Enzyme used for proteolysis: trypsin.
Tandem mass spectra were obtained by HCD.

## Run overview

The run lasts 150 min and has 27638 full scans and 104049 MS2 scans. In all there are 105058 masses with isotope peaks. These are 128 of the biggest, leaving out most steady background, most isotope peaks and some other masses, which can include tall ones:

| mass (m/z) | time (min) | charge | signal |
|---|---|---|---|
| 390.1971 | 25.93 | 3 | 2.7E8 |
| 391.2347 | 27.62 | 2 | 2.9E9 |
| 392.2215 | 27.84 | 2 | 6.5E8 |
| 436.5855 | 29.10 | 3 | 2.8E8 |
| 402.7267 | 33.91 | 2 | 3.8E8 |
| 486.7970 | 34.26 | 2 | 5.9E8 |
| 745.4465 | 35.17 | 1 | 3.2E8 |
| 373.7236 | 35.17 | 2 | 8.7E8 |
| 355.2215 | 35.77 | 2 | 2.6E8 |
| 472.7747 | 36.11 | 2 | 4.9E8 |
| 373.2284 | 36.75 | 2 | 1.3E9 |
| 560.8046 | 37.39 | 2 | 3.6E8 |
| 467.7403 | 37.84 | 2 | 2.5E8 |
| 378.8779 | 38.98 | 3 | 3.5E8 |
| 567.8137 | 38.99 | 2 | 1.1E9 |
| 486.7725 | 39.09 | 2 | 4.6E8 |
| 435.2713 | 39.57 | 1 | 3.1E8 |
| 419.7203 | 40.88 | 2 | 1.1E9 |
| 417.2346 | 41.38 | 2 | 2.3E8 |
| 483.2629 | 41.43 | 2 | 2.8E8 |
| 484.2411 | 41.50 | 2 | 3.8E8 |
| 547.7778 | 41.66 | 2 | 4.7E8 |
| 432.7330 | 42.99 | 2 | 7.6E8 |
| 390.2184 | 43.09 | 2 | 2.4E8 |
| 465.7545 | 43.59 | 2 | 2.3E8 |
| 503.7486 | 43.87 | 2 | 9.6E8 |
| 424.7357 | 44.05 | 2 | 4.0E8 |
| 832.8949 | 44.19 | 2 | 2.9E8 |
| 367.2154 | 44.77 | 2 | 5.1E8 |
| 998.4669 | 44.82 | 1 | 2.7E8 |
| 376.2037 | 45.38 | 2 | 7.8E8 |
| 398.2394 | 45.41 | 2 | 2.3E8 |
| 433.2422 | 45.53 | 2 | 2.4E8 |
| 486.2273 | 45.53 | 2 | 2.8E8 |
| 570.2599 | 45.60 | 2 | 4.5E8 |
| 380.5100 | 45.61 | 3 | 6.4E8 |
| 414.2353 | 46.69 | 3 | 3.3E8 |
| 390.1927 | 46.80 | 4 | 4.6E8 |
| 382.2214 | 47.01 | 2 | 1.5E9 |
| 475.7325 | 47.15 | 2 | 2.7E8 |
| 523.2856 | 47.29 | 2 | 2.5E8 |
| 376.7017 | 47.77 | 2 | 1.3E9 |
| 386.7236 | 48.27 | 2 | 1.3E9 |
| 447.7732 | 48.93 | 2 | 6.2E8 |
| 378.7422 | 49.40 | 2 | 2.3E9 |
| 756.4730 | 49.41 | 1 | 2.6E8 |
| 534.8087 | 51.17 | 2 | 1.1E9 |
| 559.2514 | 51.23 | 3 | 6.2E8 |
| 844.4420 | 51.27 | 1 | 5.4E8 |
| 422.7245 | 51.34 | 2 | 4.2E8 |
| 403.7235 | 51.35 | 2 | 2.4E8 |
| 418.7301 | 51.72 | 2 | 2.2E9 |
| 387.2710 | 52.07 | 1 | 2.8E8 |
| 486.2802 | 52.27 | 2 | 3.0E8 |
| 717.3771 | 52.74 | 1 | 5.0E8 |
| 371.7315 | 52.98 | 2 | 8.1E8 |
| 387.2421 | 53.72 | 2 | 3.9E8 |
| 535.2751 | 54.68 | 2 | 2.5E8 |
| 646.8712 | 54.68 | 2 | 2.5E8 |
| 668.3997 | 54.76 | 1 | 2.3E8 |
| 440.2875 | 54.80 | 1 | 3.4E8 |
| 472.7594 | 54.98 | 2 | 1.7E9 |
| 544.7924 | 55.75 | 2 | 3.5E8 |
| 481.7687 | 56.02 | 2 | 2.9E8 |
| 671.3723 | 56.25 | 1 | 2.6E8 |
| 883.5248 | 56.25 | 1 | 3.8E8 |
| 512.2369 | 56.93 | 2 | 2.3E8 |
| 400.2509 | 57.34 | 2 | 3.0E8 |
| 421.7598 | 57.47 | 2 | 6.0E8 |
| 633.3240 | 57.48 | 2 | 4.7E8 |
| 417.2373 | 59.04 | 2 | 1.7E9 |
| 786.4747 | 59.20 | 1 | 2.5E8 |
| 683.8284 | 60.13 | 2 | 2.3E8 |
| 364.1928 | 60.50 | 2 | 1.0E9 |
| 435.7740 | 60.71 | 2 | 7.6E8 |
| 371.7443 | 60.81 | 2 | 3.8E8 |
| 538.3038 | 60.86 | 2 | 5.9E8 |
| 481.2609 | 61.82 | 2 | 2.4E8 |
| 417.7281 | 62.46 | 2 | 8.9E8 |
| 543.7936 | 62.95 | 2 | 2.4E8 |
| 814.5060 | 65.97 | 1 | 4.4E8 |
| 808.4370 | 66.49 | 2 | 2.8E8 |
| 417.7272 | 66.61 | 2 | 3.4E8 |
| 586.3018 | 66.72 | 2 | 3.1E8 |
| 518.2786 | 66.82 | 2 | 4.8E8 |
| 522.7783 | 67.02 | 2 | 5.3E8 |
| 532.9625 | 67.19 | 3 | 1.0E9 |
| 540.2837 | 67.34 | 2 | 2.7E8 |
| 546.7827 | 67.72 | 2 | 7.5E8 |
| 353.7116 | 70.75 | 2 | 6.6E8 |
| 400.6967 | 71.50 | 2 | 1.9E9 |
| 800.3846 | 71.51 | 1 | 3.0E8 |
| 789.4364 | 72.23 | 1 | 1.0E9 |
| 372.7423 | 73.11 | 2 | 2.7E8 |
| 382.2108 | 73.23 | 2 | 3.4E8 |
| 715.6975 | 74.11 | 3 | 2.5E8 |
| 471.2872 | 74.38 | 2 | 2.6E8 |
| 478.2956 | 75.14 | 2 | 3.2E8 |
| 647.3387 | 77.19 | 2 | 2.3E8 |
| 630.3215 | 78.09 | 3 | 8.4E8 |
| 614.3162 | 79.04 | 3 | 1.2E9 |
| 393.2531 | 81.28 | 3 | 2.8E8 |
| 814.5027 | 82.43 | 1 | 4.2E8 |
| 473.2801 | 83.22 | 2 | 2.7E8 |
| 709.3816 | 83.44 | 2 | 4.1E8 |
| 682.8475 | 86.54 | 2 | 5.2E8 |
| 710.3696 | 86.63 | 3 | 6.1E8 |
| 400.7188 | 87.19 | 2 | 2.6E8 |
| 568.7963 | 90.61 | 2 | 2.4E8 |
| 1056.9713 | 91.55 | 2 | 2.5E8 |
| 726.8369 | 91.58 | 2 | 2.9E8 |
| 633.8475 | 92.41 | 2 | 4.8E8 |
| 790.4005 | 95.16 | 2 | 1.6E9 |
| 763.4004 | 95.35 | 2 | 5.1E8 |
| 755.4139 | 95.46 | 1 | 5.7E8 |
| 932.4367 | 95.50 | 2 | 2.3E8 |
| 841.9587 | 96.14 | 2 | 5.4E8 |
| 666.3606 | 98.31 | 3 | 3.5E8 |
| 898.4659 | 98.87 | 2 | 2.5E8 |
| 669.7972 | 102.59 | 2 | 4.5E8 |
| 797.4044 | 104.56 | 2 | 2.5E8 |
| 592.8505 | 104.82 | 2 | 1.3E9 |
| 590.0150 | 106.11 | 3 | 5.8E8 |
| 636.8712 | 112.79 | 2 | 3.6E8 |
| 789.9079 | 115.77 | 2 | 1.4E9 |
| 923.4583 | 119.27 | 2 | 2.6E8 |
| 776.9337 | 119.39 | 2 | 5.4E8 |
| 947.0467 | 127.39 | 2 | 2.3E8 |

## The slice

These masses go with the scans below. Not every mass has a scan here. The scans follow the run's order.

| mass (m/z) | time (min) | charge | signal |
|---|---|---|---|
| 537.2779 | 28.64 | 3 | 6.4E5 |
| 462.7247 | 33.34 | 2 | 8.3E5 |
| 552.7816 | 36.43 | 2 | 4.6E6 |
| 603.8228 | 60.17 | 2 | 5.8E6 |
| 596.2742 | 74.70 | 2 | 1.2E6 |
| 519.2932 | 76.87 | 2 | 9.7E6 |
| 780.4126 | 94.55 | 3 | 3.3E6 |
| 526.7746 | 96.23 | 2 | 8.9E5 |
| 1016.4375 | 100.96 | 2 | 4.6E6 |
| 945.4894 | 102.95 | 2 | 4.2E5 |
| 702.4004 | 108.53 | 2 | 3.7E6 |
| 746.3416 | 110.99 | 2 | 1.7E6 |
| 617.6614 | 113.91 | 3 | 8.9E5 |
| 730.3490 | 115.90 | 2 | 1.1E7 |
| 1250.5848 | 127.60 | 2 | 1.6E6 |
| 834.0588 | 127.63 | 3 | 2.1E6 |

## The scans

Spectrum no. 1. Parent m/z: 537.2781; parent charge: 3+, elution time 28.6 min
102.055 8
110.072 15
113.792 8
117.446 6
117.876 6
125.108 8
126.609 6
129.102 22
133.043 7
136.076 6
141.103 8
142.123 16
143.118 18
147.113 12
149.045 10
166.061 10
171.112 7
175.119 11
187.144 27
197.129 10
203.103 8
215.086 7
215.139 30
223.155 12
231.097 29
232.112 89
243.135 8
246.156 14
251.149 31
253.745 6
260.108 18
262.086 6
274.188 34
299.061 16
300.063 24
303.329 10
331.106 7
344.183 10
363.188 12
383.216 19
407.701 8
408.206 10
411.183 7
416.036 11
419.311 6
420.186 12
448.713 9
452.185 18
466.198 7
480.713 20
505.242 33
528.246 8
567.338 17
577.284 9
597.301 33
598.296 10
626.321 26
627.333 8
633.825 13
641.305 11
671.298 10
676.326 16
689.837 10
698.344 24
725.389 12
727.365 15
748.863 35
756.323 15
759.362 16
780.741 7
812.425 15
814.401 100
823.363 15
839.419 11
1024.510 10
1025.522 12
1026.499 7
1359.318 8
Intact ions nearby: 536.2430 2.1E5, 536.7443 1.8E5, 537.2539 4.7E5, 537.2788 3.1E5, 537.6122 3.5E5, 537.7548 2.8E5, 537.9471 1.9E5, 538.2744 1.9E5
Best match: ITELENANKPHSEK (0.99)
Labelled peaks: y13²⁺ 748.86, y5 597.30, b2 215.14, a2 187.14, y12²⁺ 698.34, y1-H2O 129.10, imm(H) 110.07, y11²⁺ 633.83, y9 iso1 1025.52, y3 363.19, y6 725.39, y1 147.11, y9 1024.51, b3 344.18, b2-H2O 197.13, y12-NH3²⁺ 689.84, y10²⁺ 577.28, imm(E) 102.06

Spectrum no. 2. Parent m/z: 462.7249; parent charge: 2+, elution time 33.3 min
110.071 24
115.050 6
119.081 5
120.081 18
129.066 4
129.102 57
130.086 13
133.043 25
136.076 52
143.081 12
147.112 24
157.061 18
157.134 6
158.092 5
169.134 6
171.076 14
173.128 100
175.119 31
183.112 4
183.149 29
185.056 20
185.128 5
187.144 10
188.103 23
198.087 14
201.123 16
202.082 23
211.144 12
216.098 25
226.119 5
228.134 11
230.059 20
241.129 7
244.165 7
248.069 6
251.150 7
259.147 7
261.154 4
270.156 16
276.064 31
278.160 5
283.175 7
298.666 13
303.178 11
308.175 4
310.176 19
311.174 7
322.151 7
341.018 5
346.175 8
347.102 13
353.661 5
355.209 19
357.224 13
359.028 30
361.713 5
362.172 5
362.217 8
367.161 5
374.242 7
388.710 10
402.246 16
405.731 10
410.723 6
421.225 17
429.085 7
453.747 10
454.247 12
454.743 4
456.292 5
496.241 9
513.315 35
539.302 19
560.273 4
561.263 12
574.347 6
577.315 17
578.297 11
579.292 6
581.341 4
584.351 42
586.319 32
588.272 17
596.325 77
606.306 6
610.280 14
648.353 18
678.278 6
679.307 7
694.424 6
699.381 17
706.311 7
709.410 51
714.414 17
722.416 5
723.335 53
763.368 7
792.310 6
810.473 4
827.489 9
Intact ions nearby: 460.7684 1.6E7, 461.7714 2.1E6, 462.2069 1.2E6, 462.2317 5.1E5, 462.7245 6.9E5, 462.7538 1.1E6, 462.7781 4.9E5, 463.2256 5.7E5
Best match: SNLNADYK (0.70)
Labelled peaks: y1-H2O 129.10, imm(Y) 136.08, y1 147.11, b2 202.08, b2-NH3 185.06, y2 310.18, y5 610.28, y1-NH3 130.09, y4 496.24
Looks chimeric with: C[Carbamidomethyl]DAGVVM[Oxidation]R (2+), giving y1 175.12, b2 276.06, y2 322.15, b3 347.10, y3 421.23, y5 577.32, y6 648.35

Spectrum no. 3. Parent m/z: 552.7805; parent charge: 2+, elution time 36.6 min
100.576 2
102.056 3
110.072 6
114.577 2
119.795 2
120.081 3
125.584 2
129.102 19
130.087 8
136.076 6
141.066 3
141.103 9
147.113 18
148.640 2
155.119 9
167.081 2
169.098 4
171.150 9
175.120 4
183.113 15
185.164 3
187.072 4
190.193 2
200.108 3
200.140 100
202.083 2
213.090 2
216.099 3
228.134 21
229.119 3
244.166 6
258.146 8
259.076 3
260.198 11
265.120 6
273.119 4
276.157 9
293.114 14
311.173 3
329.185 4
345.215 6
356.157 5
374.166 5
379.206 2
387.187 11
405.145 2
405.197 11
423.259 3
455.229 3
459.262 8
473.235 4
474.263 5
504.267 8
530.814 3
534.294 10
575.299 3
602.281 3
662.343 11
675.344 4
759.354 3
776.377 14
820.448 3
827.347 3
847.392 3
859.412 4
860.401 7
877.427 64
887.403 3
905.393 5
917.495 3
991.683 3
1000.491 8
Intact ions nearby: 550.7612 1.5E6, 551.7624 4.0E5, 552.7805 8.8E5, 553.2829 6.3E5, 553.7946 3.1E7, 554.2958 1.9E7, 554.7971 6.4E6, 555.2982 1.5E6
Best match: NITNSAVEEK (0.99)
Labelled peaks: a2 200.14, y8 877.43, b2 228.13, y1-H2O 129.10, y1 147.11, y7 776.38, y3 405.20, y3-H2O 387.19, y6 662.34, y2 276.16, y4 504.27, y1-NH3 130.09, y2-H2O 258.15, y8-NH3 860.40, TNSA internal 374.17, y8-H2O 859.41, NSA internal 273.12, b3 329.19, b3-H2O 311.17, imm(E) 102.06, y5 575.30, VE internal 229.12, y7-NH3 759.35, TN internal 216.10, NS internal 202.08

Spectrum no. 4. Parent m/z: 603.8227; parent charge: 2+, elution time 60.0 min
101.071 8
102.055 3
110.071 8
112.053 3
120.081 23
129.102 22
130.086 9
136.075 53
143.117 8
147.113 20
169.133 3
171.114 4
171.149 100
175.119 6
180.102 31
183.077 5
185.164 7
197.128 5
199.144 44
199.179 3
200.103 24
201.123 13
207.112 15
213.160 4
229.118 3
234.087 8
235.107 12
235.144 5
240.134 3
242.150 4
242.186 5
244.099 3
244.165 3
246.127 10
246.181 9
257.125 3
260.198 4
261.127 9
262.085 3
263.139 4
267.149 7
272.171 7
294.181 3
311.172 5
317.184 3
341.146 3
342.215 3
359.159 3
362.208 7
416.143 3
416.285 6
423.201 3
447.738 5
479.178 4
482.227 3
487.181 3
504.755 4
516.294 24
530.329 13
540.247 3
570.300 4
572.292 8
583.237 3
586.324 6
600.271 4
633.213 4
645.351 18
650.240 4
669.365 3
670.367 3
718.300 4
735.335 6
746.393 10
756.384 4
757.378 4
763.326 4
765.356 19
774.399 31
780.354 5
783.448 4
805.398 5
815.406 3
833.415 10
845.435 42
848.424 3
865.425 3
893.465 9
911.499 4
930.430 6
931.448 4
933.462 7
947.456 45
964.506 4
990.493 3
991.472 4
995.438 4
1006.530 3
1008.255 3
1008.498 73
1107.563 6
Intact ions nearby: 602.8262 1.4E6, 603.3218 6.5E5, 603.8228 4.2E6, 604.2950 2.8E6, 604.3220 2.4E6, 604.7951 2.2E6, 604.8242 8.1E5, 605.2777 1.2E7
Best match: VVYAEDNGIVK (0.99)
Labelled peaks: a2 171.15, y9 1008.50, imm(Y) 136.08, b2 199.14, y8 845.44, y7 774.40, y1-H2O 129.10, y1 147.11, y6 645.35, YA-CO internal 207.11, y5 530.33, YA internal 235.11, y1-NH3 130.09, y2 246.18, GI-CO internal 143.12, IV-CO internal 185.16, b3 362.21, y4 416.29, y10 1107.56, VY-CO internal 235.14, y7-H2O 756.38, VY internal 263.14, y9²⁺ 504.76, IV internal 213.16, YAED internal 479.18, GI internal 171.11, y7-NH3 757.38, y9-NH3 991.47, y9-H2O 990.49, EDNG internal 416.14, imm(E) 102.06

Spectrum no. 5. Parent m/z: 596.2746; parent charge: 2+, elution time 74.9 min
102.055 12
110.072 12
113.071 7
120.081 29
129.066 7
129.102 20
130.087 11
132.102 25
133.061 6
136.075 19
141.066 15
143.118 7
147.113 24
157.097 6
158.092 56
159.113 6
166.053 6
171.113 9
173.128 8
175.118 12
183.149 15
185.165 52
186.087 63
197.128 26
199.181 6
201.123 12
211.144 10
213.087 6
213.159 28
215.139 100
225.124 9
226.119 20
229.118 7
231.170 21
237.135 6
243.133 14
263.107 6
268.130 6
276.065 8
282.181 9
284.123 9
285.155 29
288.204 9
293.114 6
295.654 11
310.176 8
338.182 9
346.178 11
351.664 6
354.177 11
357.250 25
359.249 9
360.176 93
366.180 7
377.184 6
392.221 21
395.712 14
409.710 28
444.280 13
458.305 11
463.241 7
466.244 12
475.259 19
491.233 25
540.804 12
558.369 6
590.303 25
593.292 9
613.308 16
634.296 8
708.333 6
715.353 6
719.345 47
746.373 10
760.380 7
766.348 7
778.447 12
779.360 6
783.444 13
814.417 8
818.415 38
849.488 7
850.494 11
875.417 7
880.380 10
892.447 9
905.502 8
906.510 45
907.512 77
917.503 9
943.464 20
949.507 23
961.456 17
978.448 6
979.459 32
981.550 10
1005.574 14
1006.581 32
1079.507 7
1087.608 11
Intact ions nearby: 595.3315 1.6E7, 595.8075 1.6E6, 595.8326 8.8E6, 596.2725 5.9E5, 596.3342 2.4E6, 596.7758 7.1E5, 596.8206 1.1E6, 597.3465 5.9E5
Best match: ETSNFFQYR (0.90)
Labelled peaks: y1-NH3 158.09, imm(F) 120.08, imm(Y) 136.08, y7 961.46, y4 613.31, y1 175.12, y3 466.24, a1 102.06, y2 338.18, y5 760.38, b2-H2O 213.09

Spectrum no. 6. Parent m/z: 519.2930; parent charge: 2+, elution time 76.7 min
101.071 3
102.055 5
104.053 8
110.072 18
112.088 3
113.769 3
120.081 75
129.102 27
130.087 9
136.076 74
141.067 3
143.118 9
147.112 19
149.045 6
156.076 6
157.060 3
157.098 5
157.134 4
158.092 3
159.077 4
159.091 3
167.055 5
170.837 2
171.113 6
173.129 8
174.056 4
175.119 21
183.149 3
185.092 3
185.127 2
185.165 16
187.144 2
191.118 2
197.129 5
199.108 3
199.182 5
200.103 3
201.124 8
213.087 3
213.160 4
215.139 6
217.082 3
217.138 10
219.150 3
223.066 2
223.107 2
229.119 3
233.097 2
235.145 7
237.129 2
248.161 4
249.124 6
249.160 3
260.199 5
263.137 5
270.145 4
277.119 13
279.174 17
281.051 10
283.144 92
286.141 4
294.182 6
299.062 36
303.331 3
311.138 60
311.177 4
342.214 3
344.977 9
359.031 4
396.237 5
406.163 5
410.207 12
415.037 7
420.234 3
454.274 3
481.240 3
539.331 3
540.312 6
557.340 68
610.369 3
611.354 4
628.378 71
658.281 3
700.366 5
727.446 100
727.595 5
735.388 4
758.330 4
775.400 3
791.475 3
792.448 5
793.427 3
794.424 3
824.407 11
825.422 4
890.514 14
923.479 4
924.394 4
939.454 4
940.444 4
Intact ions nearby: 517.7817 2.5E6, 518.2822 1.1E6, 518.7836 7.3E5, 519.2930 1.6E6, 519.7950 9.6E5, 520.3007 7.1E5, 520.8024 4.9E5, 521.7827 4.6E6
Best match: FYVAPTALR (0.99)
Labelled peaks: y7 727.45, a2 283.14, imm(F) 120.08, imm(Y) 136.08, y6 628.38, y5 557.34, b2 311.14, y1 175.12, y5²⁺ 279.17, y8 890.51, b3 410.21, VA-CO internal 143.12, YV-CO internal 235.15, y5-NH3 540.31, VA internal 171.11, YV internal 263.14, AL-CO internal 157.13, APT internal 270.15, y6-NH3 611.35, y6-H2O 610.37, b4 481.24, y3-NH3 342.21, y5-H2O 539.33, PT internal 199.11, y1-NH3 158.09, imm(R-NH3) 112.09, AL internal 185.13

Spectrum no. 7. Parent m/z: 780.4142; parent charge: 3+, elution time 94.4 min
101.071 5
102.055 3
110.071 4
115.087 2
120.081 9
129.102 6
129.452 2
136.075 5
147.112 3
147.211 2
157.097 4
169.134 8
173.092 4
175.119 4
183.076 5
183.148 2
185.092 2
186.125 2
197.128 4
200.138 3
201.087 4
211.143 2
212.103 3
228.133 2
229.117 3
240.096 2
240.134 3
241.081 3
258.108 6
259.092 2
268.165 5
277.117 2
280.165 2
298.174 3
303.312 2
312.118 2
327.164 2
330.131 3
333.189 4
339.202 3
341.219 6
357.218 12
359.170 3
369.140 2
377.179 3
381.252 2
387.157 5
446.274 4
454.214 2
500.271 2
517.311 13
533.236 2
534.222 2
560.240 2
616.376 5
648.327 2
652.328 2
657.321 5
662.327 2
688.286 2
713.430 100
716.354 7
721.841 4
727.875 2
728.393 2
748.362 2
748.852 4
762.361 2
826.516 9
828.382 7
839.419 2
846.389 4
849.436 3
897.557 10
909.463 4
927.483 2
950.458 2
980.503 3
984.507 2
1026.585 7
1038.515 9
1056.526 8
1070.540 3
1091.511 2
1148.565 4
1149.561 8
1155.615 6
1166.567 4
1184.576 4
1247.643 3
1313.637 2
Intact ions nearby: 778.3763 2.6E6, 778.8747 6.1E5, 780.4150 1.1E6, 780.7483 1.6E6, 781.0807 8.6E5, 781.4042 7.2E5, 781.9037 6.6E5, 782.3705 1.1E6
Best match: EAGFEKPSPIQEEAIPVAITGR (0.98)
Labelled peaks: y7 713.43, y5 517.31, y7²⁺ 357.22, y9 897.56, b10-H2O 1038.52, y8 826.52, imm(F) 120.08, b10 1056.53, PV-CO internal 169.13, b8-H2O 828.38, y10 1026.59, b3 258.11, y11 1155.62, b12²⁺ 657.32, b2-H2O 183.08, imm(Q) 101.07, PVA internal 268.17, y6 616.38, y1 175.12, b13²⁺ 721.84, b2 201.09, a2 173.09, b8 846.39, y4 446.27, b11-H2O 1166.57, b11 1184.58, y3 333.19, b14-NH3²⁺ 748.85, PV internal 197.13, PS-CO internal 157.10, a1 102.06, EE-H2O internal 241.08, EEA internal 330.13, SPI internal 298.17, PIQ internal 339.20, PI internal 211.14, PI-CO internal 183.15, b12-H2O²⁺ 648.33, PSPIQE internal 652.33, b12 1313.64, PS internal 185.09, b6 662.33, b3-H2O 240.10, EE internal 259.09, b14-H2O²⁺ 748.36, AIPV internal 381.25, b5 534.22, EEA-H2O internal 312.12, FE internal 277.12, SPI-H2O internal 280.17

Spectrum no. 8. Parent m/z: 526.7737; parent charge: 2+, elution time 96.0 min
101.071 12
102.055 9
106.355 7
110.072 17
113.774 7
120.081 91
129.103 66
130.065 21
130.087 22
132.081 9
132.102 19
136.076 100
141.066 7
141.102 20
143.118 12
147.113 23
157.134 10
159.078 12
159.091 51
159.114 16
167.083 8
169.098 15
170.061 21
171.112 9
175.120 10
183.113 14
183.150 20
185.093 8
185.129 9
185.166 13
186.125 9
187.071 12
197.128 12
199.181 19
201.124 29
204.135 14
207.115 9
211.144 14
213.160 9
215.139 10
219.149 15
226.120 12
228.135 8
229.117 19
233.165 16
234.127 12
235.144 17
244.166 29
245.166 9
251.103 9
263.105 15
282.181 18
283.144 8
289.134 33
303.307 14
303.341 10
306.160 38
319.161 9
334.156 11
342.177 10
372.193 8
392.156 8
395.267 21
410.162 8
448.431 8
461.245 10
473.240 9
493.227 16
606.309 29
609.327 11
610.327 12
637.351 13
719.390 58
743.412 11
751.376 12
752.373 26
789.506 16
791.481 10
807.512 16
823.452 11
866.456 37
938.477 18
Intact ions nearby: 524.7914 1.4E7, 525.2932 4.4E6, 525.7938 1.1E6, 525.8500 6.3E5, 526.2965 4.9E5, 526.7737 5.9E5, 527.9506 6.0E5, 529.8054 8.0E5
Best match: WFILSSDGK (0.99)
Labelled peaks: imm(F) 120.08, y1-H2O 129.10, y7 719.39, imm(W) 159.09, a2 306.16, y8 866.46, y6 606.31, y1 147.11, y1-NH3 130.09, y5 493.23, y2 204.14, b2 334.16, y2-H2O 186.13, y3 319.16

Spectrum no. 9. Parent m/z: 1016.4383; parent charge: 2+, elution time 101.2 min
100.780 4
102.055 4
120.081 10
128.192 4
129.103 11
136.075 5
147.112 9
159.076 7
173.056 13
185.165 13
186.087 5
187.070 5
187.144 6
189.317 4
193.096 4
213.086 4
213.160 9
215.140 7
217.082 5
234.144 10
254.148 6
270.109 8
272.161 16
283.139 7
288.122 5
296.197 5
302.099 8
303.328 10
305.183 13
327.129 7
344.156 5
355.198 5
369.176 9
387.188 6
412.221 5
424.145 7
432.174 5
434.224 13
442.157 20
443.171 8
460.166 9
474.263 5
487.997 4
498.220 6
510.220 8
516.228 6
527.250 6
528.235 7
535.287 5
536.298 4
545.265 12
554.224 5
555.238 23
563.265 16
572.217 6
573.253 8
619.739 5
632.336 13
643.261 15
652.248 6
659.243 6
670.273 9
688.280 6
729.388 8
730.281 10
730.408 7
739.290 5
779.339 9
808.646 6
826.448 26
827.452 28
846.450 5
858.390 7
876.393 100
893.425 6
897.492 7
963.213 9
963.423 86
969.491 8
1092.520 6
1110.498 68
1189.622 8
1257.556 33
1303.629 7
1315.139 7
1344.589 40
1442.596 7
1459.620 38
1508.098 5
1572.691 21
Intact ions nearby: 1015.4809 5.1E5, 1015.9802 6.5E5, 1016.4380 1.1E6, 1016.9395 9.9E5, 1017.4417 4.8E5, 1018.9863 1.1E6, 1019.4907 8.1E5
Best match: GDEGTLDSFFSPSEEEASK (0.99)
Labelled peaks: y8 876.39, y9 963.42, y10 1110.50, y12 1344.59, y13 1459.62, y11 1257.56, b6-H2O 555.24, y14 1572.69, b5-H2O 442.16, GTL internal 272.16, y5 563.27, y4 434.22, y3 305.18, b2 173.06, y5-H2O 545.27, y1-H2O 129.10, y2 234.14, imm(F) 120.08, y7 779.34, b7-H2O 670.27, y1 147.11, b5 460.17, b3 302.10, b6 573.25, y8-H2O 858.39, y13-NH3 1442.60, GT internal 159.08, TL internal 215.14, b7 688.28, PSEEE internal 572.22, TL-CO internal 187.14, GTL-H2O internal 254.15, GTLD internal 387.19, a5 432.17, SE internal 217.08, EG internal 187.07, imm(E) 102.06

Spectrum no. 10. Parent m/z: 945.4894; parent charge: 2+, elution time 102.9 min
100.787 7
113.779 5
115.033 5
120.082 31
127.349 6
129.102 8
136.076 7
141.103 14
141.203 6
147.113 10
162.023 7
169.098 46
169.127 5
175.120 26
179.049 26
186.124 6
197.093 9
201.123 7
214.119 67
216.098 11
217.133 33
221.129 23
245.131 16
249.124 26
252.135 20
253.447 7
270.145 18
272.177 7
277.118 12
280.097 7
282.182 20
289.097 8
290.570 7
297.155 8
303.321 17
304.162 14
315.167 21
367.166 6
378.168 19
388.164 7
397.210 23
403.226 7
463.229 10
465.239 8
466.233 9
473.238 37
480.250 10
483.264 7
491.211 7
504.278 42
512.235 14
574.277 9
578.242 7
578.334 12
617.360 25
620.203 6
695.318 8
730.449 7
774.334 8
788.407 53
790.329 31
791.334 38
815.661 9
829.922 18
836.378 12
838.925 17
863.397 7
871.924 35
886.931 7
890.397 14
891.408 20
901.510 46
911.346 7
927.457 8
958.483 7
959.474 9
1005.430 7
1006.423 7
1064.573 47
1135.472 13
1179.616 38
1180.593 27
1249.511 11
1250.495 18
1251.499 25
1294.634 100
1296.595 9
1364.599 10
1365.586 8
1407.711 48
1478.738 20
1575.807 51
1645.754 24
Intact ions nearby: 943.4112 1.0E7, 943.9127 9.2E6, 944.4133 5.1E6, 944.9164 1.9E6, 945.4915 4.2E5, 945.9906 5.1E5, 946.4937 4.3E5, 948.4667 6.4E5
Best match: VNTPAIDDYGNLITVER (0.99)
Labelled peaks: y11 1294.63, b2 214.12, y14²⁺ 788.41, y14 1575.81, y12 1407.71, y9 1064.57, PA internal 169.10, y8 901.51, y4 504.28, y10 1179.62, y1 175.12, y5 617.36, PAID internal 397.21, b3 315.17, y13 1478.74, PAI internal 282.18, TPA-H2O internal 252.14, TPA internal 270.15, y15-H2O²⁺ 829.92, y15²⁺ 838.93, y2 304.16, PAIDD internal 512.24, PA-CO internal 141.10, b6-H2O 578.33, NT internal 216.10, b2-NH3 197.09, b5-NH3 466.23, b3-H2O 297.16, b5-H2O 465.24, imm(Y) 136.08, TV internal 201.12, y6 730.45, y3 403.23, b5 483.26, y16-H2O²⁺ 886.93, a2 186.12

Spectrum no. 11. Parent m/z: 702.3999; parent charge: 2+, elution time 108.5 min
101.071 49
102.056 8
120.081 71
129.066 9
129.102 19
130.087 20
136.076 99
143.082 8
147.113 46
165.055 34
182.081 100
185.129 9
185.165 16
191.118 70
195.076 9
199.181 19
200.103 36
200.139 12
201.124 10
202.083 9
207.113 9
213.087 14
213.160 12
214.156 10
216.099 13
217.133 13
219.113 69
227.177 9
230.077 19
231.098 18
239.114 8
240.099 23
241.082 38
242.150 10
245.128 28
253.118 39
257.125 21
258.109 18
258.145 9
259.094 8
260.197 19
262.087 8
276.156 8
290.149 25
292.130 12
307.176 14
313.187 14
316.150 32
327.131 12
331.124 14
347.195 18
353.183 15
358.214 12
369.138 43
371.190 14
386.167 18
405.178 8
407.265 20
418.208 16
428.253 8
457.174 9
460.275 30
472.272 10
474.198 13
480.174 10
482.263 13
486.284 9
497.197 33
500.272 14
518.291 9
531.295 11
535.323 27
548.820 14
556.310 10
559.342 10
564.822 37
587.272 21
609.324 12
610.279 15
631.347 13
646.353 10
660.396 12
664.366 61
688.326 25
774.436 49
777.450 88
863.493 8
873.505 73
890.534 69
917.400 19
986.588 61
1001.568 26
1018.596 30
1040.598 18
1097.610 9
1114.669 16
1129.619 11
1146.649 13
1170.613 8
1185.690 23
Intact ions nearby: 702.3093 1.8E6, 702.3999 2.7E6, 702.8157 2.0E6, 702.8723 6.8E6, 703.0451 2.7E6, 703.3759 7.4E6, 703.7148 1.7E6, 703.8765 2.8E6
Best match: AFAQLVNTVLAEK (0.99)
Labelled peaks: y8 873.51, imm(F) 120.08, a2 191.12, b2 219.11, y9 986.59, imm(Q) 101.07, y7 774.44, y1 147.11, y4 460.28, b3 290.15, y11 1185.69, y1-NH3 130.09, y1-H2O 129.10, y3 347.20, b10-NH3 1040.60, y10 1114.67, b4 418.21, AQL internal 313.19, y10-H2O²⁺ 548.82, y6 660.40, b5 531.30, y5 559.34, y2-H2O 258.15, y10-NH3 1097.61, y2 276.16, y8-H2O²⁺ 428.25, imm(E) 102.06

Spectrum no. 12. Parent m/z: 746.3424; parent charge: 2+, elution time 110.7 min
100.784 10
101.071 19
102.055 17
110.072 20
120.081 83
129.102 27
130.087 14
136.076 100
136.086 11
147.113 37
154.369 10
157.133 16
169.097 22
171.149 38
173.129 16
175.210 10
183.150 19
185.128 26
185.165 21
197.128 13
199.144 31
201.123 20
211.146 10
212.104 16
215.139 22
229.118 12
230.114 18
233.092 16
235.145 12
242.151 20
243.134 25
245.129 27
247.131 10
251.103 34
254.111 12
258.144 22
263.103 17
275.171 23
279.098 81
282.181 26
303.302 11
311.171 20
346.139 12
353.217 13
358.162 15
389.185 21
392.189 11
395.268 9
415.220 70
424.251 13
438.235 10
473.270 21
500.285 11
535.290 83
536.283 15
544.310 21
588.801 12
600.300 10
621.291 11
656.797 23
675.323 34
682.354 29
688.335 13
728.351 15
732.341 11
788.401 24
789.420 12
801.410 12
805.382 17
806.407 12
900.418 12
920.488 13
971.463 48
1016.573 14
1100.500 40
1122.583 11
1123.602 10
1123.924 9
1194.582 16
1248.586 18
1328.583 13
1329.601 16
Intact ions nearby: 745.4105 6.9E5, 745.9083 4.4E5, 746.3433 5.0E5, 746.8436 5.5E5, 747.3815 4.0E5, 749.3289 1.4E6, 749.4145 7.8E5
Best match: YDLEAW[Dioxidation]FPYQK (0.90)
Labelled peaks: imm(Y) 136.08, imm(F) 120.08, y4 535.29, b2 279.10, y7 971.46, y8 1100.50, y1 147.11, a2 251.10, y5 682.35, y1-H2O 129.10, y2 275.17, y2-NH3 258.14, PYQ internal 389.19, imm(Q) 101.07, imm(E) 102.06, DLE internal 358.16, y1-NH3 130.09, y6 900.42, y3 438.24

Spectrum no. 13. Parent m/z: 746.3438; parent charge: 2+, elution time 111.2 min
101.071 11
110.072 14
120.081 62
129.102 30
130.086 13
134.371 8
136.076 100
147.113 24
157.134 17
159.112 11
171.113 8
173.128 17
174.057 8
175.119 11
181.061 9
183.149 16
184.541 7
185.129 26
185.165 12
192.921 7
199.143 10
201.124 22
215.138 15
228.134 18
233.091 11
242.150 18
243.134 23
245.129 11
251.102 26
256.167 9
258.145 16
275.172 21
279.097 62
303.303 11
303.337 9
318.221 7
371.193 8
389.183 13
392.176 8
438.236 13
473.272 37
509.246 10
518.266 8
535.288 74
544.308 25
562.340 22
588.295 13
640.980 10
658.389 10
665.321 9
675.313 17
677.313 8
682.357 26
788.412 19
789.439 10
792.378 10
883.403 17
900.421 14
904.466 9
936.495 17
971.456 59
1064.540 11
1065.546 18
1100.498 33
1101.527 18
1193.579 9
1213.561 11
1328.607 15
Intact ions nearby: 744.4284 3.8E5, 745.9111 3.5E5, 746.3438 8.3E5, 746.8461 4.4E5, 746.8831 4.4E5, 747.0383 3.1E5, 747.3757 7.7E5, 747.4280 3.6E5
Same precursor as scan 12. The peaks in common include that scan's y1, y2, y3, y4, y5, y6, y7 and y8.
Best match: YDLEAW[Dioxidation]FPYQK (0.90)
Labelled peaks: imm(Y) 136.08, y4 535.29, b2 279.10, imm(F) 120.08, y7 971.46, y8 1100.50, y1-H2O 129.10, y5 682.36, a2 251.10, y1 147.11, LE internal 243.13, y2 275.17, y6-NH3 883.40, y2-NH3 258.15, LE-CO internal 215.14, y10 1328.61, y6 900.42, y1-NH3 130.09, PYQ internal 389.18, y3 438.24, FP internal 245.13, imm(Q) 101.07, y5-NH3 665.32, y4-NH3 518.27, b3 392.18

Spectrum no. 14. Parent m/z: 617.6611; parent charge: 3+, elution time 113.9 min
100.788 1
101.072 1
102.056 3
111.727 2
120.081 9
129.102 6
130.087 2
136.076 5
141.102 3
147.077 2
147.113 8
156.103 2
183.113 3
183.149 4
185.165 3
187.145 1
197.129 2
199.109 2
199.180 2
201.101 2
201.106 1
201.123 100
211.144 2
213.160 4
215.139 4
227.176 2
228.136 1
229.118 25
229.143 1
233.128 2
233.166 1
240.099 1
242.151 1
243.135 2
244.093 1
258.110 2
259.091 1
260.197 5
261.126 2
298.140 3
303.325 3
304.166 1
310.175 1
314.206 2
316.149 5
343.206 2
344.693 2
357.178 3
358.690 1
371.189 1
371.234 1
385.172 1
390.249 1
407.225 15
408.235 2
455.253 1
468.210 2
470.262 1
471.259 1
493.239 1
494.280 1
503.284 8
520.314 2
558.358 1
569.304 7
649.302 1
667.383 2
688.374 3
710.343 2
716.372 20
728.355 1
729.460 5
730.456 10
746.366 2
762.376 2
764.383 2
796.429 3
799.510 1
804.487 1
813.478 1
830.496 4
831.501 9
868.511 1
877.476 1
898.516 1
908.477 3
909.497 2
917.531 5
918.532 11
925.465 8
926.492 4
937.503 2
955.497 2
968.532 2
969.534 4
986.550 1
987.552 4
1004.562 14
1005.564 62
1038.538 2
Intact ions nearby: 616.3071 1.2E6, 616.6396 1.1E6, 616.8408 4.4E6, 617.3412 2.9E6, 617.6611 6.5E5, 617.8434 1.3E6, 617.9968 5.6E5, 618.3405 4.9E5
Best match: SVRPEFPIEEFLPYK (0.99)
Labelled peaks: b6 716.37, y3 407.23, imm(F) 120.08, y1 147.11, y7 925.47, y4-NH3 503.28, b5 569.30, y1-H2O 129.10, imm(Y) 136.08, b8 926.49, imm(E) 102.06, y6 796.43, a6 688.37, y2-NH3²⁺ 147.08, y1-NH3 130.09, y5 667.38, y12-NH3²⁺ 746.37, y8 1038.54, y4 520.31, b3 343.21, a8 898.52, b6²⁺ 358.69, y2 310.18, b8-NH3²⁺ 455.25

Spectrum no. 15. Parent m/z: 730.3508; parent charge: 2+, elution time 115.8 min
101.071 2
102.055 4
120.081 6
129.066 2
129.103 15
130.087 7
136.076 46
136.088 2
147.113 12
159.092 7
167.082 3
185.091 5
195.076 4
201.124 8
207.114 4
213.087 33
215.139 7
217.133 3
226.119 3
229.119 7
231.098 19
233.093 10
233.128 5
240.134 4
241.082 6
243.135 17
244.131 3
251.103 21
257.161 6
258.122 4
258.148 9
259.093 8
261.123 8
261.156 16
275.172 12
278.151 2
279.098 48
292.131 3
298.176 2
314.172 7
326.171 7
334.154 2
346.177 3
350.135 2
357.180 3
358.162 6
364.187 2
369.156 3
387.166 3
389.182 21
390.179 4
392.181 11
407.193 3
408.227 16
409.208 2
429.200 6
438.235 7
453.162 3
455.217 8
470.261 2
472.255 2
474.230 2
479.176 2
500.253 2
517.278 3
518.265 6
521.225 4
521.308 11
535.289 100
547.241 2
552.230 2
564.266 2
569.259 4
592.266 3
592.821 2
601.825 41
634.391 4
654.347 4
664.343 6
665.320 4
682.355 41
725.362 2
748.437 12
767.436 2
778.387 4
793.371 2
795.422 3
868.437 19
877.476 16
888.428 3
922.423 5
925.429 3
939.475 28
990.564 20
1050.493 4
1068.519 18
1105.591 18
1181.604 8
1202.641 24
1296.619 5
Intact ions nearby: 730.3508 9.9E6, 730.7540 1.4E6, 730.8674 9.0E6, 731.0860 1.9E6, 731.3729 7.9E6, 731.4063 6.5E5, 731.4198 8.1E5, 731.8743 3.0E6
Relative to scan 12, this peptide measures about 31.98 Da lighter. Shared peaks include that scan's b2, y1, y2, y3, y4 and y5. Shifted by that mass: that scan's y6 to 868.44, y7 to 939.48, y8 to 1068.52.
Best match: YDLEAWFPYQK (0.99)
Labelled peaks: y4 535.29, b2 279.10, imm(Y) 136.08, y5 682.36, y7 939.48, a2 251.10, PYQ internal 389.18, y6 868.44, y8 1068.52, LE internal 243.14, y1-H2O 129.10, y1 147.11, y2 275.17, b3 392.18, y2-NH3 258.15, DL-CO internal 201.12, y9 1181.60, PY internal 261.12, LEA internal 314.17, y1-NH3 130.09, LE-CO internal 215.14, imm(W) 159.09, y3 438.24, DL internal 229.12, y2-H2O 257.16, DLE internal 358.16, imm(F) 120.08, DLEA internal 429.20, y4-NH3 518.27, PY-CO internal 233.13, y10 1296.62, imm(E) 102.06, b4 521.23, AW internal 258.12, YQ internal 292.13, EAW internal 387.17, EAW-H2O internal 369.16, y4-H2O 517.28, b5 592.27, imm(Q) 101.07, WF internal 334.15, a5 564.27, LEAW internal 500.25, a3 364.19
Looks chimeric with: EEPDLENLLFNK (2+), giving b2 259.09, y2 261.16, y3 408.23, y4 521.31, y5 634.39, y6 748.44, y7 877.48, y8 990.56, y9 1105.59, y10 1202.64

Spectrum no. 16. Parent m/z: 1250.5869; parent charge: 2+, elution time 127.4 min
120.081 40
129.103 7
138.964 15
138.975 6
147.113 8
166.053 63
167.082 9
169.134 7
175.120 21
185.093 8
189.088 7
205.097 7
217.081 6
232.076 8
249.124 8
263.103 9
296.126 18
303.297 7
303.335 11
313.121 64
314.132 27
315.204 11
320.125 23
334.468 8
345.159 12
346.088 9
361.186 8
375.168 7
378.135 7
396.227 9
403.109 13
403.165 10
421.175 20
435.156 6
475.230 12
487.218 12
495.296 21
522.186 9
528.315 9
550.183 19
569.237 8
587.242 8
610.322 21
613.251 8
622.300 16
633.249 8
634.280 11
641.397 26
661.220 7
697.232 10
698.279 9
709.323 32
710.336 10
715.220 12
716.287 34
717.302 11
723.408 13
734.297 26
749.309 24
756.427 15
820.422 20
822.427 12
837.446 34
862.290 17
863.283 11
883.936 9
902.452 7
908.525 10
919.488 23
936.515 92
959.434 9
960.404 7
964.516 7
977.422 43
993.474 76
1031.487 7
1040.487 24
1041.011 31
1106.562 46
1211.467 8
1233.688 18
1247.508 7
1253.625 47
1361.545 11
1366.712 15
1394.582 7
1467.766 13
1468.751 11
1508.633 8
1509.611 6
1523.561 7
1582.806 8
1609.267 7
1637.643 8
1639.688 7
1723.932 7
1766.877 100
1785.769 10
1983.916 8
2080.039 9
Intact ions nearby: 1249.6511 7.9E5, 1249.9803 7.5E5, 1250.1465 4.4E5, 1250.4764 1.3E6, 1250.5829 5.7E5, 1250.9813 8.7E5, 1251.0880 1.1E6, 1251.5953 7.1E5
Best match: FGDTPSEPSDTLFLGNLSFNADR (0.99)
Labelled peaks: y16 1766.88, y9 993.47, y11 1253.63, y10 1106.56, imm(F) 120.08, b7-H2O 716.29, y6 709.32, b7 734.30, y19²⁺ 1040.49, b3 320.13, y1 175.12, b4 421.18, y5 622.30, y12 1366.71, y13 1467.77, y7 822.43, y4 475.23, b4-H2O 403.17, y16²⁺ 883.94, y19 2080.04, b6-H2O 587.24, PSEPSD internal 613.25, y3 361.19, y14 1582.81, y19-H2O²⁺ 1031.49, b2 205.10

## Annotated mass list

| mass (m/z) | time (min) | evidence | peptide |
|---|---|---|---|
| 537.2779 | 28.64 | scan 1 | ITELENANKPHSEK |
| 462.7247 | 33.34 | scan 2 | SNLNADYK (uncertain) |
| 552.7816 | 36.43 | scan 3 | NITNSAVEEK |
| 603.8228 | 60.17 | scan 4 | VVYAEDNGIVK |
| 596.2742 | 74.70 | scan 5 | ETSNFFQYR |
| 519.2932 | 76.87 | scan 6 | FYVAPTALR |
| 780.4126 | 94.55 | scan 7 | EAGFEKPSPIQEEAIPVAITGR |
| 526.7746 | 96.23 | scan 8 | WFILSSDGK |
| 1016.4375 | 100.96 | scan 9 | GDEGTLDSFFSPSEEEASK |
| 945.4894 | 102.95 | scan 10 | VNTPAIDDYGNLITVER |
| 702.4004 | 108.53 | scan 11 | AFAQLVNTVLAEK |
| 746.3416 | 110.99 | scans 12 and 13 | YDLEAW[Dioxidation]FPYQK |
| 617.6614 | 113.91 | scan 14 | SVRPEFPIEEFLPYK |
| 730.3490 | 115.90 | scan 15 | YDLEAWFPYQK |
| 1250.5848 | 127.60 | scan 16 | FGDTPSEPSDTLFLGNLSFNADR |
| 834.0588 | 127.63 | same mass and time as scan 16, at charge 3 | FGDTPSEPSDTLFLGNLSFNADR |